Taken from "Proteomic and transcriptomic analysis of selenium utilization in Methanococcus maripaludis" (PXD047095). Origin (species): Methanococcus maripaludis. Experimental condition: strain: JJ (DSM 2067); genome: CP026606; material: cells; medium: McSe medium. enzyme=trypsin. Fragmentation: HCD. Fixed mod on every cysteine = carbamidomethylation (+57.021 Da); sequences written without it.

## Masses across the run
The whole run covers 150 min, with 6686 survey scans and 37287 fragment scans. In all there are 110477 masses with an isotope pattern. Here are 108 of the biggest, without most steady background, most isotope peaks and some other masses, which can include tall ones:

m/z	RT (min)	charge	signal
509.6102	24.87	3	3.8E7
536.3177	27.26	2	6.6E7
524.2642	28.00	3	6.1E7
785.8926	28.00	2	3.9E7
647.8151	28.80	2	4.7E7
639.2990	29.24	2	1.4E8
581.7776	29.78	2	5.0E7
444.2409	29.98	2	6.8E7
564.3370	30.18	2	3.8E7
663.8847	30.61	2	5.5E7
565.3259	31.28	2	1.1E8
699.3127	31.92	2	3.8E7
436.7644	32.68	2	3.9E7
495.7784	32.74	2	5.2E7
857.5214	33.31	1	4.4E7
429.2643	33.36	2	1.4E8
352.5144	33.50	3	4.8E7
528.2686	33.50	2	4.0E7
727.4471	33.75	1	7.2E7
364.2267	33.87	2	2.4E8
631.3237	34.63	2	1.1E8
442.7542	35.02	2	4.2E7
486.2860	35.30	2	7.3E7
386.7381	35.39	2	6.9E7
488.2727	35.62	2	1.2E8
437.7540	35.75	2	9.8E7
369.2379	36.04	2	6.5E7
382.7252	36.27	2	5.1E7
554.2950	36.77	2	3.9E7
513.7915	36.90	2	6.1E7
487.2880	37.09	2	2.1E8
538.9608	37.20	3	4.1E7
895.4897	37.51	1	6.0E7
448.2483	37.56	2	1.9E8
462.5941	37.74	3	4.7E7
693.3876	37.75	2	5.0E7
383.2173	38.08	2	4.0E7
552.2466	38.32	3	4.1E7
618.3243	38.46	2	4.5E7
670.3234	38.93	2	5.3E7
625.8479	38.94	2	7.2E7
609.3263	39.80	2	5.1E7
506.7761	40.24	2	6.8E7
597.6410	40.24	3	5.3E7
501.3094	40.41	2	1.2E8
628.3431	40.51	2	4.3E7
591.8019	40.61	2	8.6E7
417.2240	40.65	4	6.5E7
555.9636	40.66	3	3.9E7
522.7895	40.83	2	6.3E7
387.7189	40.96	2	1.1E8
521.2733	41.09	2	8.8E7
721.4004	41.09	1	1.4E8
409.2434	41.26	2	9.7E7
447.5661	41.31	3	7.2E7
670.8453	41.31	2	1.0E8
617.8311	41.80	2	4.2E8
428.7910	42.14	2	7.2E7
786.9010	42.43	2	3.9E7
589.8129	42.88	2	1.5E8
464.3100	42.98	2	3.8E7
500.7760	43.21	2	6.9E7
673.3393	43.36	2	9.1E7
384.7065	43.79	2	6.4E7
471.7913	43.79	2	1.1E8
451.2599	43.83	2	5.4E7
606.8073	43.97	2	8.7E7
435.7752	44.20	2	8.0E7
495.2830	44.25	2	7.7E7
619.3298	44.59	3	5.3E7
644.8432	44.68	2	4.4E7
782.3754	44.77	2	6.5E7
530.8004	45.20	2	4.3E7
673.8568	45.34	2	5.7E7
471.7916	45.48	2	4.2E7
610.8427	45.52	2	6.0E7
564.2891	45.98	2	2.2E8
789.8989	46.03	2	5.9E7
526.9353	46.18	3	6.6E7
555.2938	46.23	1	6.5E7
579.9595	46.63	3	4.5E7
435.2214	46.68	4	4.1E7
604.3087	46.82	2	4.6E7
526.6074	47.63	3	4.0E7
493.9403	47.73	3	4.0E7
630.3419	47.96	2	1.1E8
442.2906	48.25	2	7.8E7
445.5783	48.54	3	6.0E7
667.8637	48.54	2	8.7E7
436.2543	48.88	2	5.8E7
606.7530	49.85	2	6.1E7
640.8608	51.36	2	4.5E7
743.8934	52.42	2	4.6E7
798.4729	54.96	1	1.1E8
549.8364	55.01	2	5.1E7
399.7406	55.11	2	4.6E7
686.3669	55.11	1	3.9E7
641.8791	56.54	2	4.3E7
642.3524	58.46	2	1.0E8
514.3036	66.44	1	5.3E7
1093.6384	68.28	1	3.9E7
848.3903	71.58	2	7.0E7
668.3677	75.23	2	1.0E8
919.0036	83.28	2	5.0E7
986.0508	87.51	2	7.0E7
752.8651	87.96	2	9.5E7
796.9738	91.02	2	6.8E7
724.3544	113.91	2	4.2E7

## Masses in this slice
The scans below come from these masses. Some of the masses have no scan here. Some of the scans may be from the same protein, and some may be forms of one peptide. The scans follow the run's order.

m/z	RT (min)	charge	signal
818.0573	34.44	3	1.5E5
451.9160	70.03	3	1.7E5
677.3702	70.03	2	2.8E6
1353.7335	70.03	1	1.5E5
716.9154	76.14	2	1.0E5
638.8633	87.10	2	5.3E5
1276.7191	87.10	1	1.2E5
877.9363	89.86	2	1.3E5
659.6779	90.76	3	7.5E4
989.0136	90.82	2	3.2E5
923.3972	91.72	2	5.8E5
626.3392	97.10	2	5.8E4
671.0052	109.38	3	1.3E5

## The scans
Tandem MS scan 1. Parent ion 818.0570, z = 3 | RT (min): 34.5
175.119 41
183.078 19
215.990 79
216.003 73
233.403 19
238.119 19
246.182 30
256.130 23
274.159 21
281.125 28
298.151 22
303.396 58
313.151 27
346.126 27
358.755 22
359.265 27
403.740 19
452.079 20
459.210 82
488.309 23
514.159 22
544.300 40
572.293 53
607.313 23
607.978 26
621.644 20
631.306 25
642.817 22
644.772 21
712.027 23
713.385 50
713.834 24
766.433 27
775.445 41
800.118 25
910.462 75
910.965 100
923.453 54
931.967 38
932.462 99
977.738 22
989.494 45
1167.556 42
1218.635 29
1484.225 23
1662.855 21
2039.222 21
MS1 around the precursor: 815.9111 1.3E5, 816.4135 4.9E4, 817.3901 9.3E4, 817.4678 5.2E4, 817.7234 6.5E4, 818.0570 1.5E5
Sequence: unassigned

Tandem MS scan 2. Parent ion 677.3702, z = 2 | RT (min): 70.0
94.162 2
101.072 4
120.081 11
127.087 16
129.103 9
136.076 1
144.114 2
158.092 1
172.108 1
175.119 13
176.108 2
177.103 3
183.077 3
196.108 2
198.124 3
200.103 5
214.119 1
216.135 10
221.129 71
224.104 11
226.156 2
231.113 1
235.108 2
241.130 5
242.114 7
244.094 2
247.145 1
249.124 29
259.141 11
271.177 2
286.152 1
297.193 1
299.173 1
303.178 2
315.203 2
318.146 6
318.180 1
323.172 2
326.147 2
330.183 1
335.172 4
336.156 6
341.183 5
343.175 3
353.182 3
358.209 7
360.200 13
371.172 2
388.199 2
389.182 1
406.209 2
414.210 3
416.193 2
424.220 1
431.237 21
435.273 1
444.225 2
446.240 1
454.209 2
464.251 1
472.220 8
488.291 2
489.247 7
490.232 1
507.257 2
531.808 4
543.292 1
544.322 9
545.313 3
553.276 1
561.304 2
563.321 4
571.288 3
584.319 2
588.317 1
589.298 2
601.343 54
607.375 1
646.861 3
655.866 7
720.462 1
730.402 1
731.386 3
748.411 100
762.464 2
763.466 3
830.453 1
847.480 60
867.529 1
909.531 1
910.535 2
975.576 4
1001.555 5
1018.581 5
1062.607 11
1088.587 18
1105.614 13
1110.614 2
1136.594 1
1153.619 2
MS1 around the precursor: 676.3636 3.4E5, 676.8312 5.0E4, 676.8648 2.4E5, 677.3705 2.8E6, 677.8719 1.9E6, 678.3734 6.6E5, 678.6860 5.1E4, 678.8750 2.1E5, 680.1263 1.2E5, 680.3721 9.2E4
Sequence: TFSK(+43.01)VFGLAGQR
Match probability: 90%
Fragment assignments: 175.119 -> y1, 303.178 -> y2, 360.200 -> y3, 431.237 -> y4, 544.322 -> y5, 601.343 -> y6, 748.411 -> y7, 847.480 -> y8, 1018.581 -> y9, 1105.614 -> y10, 249.124 -> b2, 336.156 -> b3, 507.257 -> b4, 158.092 -> y1-NH3, 286.152 -> y2-NH3, 343.175 -> y3-NH3, 414.210 -> y4-NH3, 584.319 -> y6-NH3, 731.386 -> y7-NH3, 830.453 -> y8-NH3, 1001.555 -> y9-NH3, 1088.587 -> y10-NH3, 231.113 -> b2-H2O, 318.146 -> b3-H2O, 489.247 -> b4-H2O, 490.232 -> b4-NH3, 588.317 -> b5-H2O, 589.298 -> b5-NH3, 221.129 -> a2, 235.108 -> int FS, 241.130 -> int SK(+43.01)-H2O, 247.145 -> int VF, 259.141 -> int SK(+43.01), 271.177 -> int K(+43.01)V, 299.173 -> int GLAG, 318.180 -> int FGL, 358.209 -> int SK(+43.01)V, 388.199 -> int FSK(+43.01)-H2O, 406.209 -> int FSK(+43.01), 101.072 -> immonium Q, 120.081 -> immonium F

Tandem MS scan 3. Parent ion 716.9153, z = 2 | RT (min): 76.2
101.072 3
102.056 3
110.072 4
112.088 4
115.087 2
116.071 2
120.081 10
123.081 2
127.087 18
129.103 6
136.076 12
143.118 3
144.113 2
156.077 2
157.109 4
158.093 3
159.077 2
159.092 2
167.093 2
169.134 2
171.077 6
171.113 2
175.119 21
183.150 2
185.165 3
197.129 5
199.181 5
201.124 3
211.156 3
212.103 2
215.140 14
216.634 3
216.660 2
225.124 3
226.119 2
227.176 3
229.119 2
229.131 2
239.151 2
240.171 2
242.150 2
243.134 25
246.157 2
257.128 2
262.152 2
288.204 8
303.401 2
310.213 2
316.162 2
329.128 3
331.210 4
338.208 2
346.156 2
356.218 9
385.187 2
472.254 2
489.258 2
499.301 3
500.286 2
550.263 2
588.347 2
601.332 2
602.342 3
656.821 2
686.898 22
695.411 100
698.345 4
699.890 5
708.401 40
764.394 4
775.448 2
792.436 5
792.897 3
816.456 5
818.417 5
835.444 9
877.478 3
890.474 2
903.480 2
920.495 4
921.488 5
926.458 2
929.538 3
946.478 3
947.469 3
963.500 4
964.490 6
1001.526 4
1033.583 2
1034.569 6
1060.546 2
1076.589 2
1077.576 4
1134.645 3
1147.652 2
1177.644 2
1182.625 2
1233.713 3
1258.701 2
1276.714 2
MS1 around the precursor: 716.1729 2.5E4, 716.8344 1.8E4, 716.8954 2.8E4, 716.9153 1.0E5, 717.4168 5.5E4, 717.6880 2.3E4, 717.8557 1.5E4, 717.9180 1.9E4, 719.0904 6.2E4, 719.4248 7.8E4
Sequence: RVFWNILK(+43.01)SAR
Match probability: 75%
Fragment assignments: 175.119 -> y1, 246.157 -> y2, 1177.644 -> y9, 1276.714 -> y10, 816.456 -> b6, 929.538 -> b7, 1258.701 -> b10, 157.109 -> y1-H2O, 158.093 -> y1-NH3, 229.131 -> y2-NH3, 316.162 -> y3-NH3, 239.151 -> b2-NH3, 708.401 -> precursor-NH3 2+, 112.088 -> immonium R-NH3, 120.081 -> immonium F, 159.092 -> immonium W

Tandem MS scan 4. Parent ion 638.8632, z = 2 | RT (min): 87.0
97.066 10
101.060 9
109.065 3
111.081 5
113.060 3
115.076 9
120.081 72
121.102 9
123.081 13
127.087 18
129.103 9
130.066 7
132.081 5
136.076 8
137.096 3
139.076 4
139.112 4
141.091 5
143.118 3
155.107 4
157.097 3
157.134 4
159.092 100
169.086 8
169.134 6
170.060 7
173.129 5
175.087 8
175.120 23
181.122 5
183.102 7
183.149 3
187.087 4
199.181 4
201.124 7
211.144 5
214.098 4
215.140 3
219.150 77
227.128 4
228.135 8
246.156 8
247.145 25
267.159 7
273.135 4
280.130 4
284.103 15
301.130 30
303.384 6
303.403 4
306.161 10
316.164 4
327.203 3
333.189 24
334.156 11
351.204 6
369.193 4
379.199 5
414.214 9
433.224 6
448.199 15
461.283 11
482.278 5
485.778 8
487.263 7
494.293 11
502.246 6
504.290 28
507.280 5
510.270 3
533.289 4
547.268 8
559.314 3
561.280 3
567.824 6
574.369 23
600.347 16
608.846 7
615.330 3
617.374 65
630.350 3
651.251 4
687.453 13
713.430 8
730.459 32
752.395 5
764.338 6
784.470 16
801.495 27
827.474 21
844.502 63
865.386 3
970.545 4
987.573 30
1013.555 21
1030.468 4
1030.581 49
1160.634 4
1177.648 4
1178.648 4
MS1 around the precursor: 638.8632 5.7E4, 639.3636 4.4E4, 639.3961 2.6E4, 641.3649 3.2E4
Sequence: VFWNILK(+43.01)SAR
Match probability: 90%
Fragment assignments: 175.120 -> y1, 246.156 -> y2, 333.189 -> y3, 504.290 -> y4, 617.374 -> y5, 730.459 -> y6, 844.502 -> y7, 1030.581 -> y8, 1177.648 -> y9, 247.145 -> b2, 433.224 -> b3, 547.268 -> b4, 316.164 -> y3-NH3, 487.263 -> y4-NH3, 600.347 -> y5-NH3, 713.430 -> y6-NH3, 827.474 -> y7-NH3, 1160.634 -> y9-NH3, 1013.555 -> b8-H2O, 507.280 -> b8-H2O 2+, 219.150 -> a2, 630.350 -> precursor-NH3 2+, 228.135 -> int NI, 273.135 -> int WN-CO, 301.130 -> int WN, 306.161 -> int FW-CO, 334.156 -> int FW, 414.214 -> int WNI, 448.199 -> int FWN, 561.280 -> int FWNI, 120.081 -> immonium F, 159.092 -> immonium W, 1178.648 -> y9 isotope

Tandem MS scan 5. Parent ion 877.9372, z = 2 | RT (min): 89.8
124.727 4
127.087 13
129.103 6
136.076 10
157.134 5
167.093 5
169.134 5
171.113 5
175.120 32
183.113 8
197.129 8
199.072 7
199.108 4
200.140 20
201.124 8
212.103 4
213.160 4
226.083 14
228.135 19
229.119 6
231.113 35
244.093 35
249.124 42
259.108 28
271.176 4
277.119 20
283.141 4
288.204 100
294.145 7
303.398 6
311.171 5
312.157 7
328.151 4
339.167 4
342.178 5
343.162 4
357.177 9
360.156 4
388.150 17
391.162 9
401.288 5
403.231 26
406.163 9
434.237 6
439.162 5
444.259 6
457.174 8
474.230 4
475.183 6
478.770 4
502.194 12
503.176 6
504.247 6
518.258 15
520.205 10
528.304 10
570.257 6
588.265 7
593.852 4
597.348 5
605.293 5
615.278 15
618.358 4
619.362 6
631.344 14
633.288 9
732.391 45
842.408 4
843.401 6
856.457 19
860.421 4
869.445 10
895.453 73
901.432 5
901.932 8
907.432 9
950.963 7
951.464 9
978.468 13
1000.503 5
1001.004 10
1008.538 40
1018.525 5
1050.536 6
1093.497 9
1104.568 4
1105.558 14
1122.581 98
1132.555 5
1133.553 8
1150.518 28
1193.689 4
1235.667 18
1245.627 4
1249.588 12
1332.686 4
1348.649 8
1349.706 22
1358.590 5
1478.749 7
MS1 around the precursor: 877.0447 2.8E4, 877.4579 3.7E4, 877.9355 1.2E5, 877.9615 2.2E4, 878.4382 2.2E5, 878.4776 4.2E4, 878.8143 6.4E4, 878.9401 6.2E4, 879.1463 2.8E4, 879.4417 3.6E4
Sequence: EFENINLYTIDDLR
Match probability: 99%
Fragment assignments: 175.120 -> y1, 288.204 -> y2, 403.231 -> y3, 518.258 -> y4, 631.344 -> y5, 732.391 -> y6, 895.453 -> y7, 1008.538 -> y8, 1122.581 -> y9, 1235.667 -> y10, 1349.706 -> y11, 1478.749 -> y12, 277.119 -> b2, 406.163 -> b3, 520.205 -> b4, 633.288 -> b5, 860.421 -> b7, 271.176 -> y2-NH3, 1104.568 -> y9-H2O, 1105.558 -> y9-NH3, 1332.686 -> y11-NH3, 259.108 -> b2-H2O, 388.150 -> b3-H2O, 502.194 -> b4-H2O, 503.176 -> b4-NH3, 615.278 -> b5-H2O, 842.408 -> b7-H2O, 249.124 -> a2, 605.293 -> a5, 200.140 -> int NI-CO, 201.124 -> int ID-CO, 226.083 -> int EN-H2O, 228.135 -> int NI, 229.119 -> int ID, 244.093 -> int EN, 339.167 -> int ENI-H2O, 342.178 -> int NIN, 357.177 -> int ENI, 391.162 -> int FEN, 504.247 -> int FENI, 136.076 -> immonium Y

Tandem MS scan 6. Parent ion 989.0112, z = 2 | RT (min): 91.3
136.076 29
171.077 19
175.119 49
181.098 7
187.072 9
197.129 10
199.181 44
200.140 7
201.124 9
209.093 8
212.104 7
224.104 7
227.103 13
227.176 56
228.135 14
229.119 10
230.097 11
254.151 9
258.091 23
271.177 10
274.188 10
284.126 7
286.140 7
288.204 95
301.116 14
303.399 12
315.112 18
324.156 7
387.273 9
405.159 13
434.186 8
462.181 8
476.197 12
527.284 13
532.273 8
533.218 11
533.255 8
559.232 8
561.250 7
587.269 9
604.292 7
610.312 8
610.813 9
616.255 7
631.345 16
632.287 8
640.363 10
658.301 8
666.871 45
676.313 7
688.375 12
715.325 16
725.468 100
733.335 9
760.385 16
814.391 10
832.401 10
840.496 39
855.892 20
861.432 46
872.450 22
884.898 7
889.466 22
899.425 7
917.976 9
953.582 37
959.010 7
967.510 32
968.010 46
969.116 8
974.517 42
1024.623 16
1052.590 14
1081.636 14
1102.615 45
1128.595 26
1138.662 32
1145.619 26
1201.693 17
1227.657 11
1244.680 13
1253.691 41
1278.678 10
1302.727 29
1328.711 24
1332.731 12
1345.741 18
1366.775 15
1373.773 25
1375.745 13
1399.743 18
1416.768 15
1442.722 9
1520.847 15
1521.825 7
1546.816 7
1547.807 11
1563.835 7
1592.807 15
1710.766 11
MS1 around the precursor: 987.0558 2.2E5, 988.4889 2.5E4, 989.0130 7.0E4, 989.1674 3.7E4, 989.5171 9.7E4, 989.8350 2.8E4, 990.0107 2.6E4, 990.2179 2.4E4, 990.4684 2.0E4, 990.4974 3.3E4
Sequence: VGPCFATVK(+43.01)ITEVEDIR
Match probability: 90%
Fragment assignments: 175.119 -> y1, 288.204 -> y2, 532.273 -> y4, 631.345 -> y5, 760.385 -> y6, 861.432 -> y7, 974.517 -> y8, 1145.619 -> y9, 1244.680 -> y10, 1345.741 -> y11, 1416.768 -> y12, 1563.835 -> y13, 254.151 -> b3, 561.250 -> b5, 632.287 -> b6, 733.335 -> b7, 832.401 -> b8, 271.177 -> y2-NH3, 1128.595 -> y9-NH3, 1227.657 -> y10-NH3, 1328.711 -> y11-NH3, 1399.743 -> y12-NH3, 1546.816 -> y13-NH3, 715.325 -> b7-H2O, 814.391 -> b8-H2O, 533.255 -> a5, 604.292 -> a6, 315.112 -> int GPC, 405.159 -> int PCF, 462.181 -> int GPCF, 476.197 -> int PCFA, 676.313 -> int PCFATV, 1547.807 -> y13-NH3 isotope

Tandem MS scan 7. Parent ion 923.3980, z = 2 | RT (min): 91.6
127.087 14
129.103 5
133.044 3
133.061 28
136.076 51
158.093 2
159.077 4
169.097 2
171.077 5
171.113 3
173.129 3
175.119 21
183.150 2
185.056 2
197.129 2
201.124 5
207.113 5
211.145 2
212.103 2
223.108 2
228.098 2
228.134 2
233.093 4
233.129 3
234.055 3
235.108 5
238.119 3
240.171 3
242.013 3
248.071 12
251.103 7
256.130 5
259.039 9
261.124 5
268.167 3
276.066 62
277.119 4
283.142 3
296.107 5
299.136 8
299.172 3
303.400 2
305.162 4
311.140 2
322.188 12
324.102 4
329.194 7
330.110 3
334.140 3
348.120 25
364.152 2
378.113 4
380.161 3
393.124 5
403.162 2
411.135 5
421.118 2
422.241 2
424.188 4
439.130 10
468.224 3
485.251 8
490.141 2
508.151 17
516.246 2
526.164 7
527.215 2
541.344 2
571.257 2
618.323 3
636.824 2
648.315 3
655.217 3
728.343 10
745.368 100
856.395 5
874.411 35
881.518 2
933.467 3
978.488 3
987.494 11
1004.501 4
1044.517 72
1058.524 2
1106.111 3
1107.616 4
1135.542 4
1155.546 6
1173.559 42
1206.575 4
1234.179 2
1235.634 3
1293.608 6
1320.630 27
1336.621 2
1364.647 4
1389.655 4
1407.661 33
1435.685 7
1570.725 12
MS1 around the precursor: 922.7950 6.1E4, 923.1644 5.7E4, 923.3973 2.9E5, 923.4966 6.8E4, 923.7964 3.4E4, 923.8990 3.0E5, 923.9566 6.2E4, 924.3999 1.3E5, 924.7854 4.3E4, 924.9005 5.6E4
Sequence: DCYSFEGLEPYYFR
Match probability: 99%
Fragment assignments: 175.119 -> y1, 322.188 -> y2, 485.251 -> y3, 648.315 -> y4, 745.368 -> y5, 874.411 -> y6, 987.494 -> y7, 1044.517 -> y8, 1173.559 -> y9, 1320.630 -> y10, 1407.661 -> y11, 1570.725 -> y12, 276.066 -> b2, 439.130 -> b3, 526.164 -> b4, 158.093 -> y1-NH3, 305.162 -> y2-NH3, 468.224 -> y3-NH3, 728.343 -> y5-NH3, 856.395 -> y6-H2O, 1155.546 -> y9-H2O, 1389.655 -> y11-H2O, 421.118 -> b3-H2O, 508.151 -> b4-H2O, 655.217 -> b5-H2O, 248.071 -> a2, 411.135 -> a3, 171.113 -> int GL, 207.113 -> int SF-CO, 223.108 -> int YS-CO, 233.093 -> int YS-H2O, 233.129 -> int PY-CO, 235.108 -> int SF, 251.103 -> int YS, 261.124 -> int PY, 277.119 -> int FE, 296.107 -> int CY-CO, 311.140 -> int YF, 324.102 -> int CY, 334.140 -> int FEG, 364.152 -> int SFE, 424.188 -> int PYY, 527.215 -> int YSFE, 571.257 -> int PYYF, 133.044 -> immonium C(cam), 136.076 -> immonium Y

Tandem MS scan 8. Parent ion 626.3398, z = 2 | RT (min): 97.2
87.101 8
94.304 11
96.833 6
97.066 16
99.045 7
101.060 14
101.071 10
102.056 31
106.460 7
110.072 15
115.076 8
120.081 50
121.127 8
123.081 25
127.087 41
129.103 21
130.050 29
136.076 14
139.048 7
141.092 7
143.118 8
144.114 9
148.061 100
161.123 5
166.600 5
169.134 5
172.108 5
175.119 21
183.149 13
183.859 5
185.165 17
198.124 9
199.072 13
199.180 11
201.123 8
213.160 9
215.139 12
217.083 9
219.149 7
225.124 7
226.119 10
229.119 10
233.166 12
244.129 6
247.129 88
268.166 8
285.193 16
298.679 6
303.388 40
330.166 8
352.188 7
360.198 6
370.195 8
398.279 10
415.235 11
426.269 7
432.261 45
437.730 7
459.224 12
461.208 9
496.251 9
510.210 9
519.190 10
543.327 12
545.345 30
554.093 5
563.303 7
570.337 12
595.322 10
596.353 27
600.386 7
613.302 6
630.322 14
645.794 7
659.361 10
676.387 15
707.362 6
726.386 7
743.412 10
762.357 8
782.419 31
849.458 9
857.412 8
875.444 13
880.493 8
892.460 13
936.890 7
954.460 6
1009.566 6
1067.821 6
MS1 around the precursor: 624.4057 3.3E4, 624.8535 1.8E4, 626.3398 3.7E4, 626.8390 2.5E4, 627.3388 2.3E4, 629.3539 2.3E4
Sequence: FLK(+43.01)IMSEIVE
Match probability: 80%
Could also be: (+43.01)-FLKIMSEIVE 10%
The site of the modification is ambiguous.
Fragment assignments under the best match: 148.061 -> y1, 247.129 -> y2, 432.261 -> b3, 545.345 -> b4, 676.387 -> b5, 892.460 -> b7, 130.050 -> y1-H2O, 229.119 -> y2-H2O, 415.235 -> b3-NH3, 659.361 -> b5-NH3, 437.730 -> b7-H2O 2+, 233.166 -> a2, 330.166 -> int SEI, 398.279 -> int LK(+43.01)I, 461.208 -> int IMSE, 102.056 -> immonium E, 120.081 -> immonium F

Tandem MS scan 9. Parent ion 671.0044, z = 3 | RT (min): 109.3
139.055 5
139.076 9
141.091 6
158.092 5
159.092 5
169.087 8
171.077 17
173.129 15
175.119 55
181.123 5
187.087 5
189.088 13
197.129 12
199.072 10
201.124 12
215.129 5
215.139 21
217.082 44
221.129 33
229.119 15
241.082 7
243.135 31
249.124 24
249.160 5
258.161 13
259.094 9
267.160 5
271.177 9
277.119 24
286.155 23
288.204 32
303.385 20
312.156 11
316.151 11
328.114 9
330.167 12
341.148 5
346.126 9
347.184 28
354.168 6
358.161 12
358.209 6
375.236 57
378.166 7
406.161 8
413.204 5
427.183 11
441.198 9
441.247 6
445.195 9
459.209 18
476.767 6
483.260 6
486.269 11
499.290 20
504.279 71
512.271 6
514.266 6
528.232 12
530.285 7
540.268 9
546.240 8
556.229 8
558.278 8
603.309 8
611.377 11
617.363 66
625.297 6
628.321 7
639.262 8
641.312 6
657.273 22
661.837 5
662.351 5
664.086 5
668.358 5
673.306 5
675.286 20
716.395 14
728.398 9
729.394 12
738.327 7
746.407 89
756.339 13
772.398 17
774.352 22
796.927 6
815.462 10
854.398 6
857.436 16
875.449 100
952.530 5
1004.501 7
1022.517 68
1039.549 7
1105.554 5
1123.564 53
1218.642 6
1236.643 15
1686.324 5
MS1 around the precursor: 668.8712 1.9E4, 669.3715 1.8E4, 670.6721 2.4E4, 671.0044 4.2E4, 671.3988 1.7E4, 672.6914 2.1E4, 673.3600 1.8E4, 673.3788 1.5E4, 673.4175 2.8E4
Sequence: TDLESEVLTFEELESIR selected as M+1
Match probability: 99%
Fragment assignments: 175.119 -> y1, 288.204 -> y2, 375.236 -> y3, 504.279 -> y4, 617.363 -> y5, 746.407 -> y6, 875.449 -> y7, 1022.517 -> y8, 1123.564 -> y9, 1236.643 -> y10, 668.358 -> y11 2+, 217.082 -> b2, 330.167 -> b3, 459.209 -> b4, 546.240 -> b5, 675.286 -> b6, 774.352 -> b7, 158.092 -> y1-NH3, 271.177 -> y2-NH3, 358.209 -> y3-NH3, 486.269 -> y4-H2O, 728.398 -> y6-H2O, 857.436 -> y7-H2O, 1004.501 -> y8-H2O, 1105.554 -> y9-H2O, 1218.642 -> y10-H2O, 199.072 -> b2-H2O, 312.156 -> b3-H2O, 441.198 -> b4-H2O, 528.232 -> b5-H2O, 657.273 -> b6-H2O, 756.339 -> b7-H2O, 189.088 -> a2, 173.129 -> int SI-CO, 197.129 -> int LT-H2O, 201.124 -> int SI, 215.139 -> int LT, 221.129 -> int TF-CO, 229.119 -> int DL, 241.082 -> int EE-H2O, 243.135 -> int LE, 249.124 -> int TF, 259.094 -> int EE, 277.119 -> int FE, 316.151 -> int SEV, 328.114 -> int ESE-H2O, 346.126 -> int ESE, 358.161 -> int DLE, 378.166 -> int TFE, 406.161 -> int FEE, 445.195 -> int DLES

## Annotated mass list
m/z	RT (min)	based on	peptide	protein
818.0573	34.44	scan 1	not assigned	-
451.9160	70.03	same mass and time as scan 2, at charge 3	TFSK(+43.01)VFGLAGQR	hisC
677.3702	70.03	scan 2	TFSK(+43.01)VFGLAGQR	hisC
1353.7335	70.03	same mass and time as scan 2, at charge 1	TFSK(+43.01)VFGLAGQR	hisC
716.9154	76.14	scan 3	RVFWNILK(+43.01)SAR (uncertain)	MMP0619 (or a close relative), if the peptide is right
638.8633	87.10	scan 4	VFWNILK(+43.01)SAR	MMP0619 (or a close relative)
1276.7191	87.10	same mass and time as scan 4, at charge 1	VFWNILK(+43.01)SAR	MMP0619 (or a close relative)
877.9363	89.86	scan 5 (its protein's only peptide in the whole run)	EFENINLYTIDDLR	hemA (rests on one peptide)
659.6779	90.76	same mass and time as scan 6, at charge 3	VGPCFATVK(+43.01)ITEVEDIR	dnaG
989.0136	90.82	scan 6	VGPCFATVK(+43.01)ITEVEDIR	dnaG
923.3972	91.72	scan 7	DCYSFEGLEPYYFR	hisC
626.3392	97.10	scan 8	FLK(+43.01)IMSEIVE (site uncertain)	hisC
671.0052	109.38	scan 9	TDLESEVLTFEELESIR selected as M+1	MMP0619

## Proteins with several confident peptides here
- Scans 2, 7 and 8: 3 peptides of Histidinol-phosphate aminotransferase (hisC, P61003). These scans cover residues 225-236, 337-350 and 362-371 of its 371 residues.
- Scans 4 and 9: 2 peptides of UPF0251 protein MMP0619 (MMP0619, Q6LZK8). These scans cover residues 31-47 and 69-78 of its 131 residues. 1 of the peptides could also come from a close relative. Scan 3 may belong here too.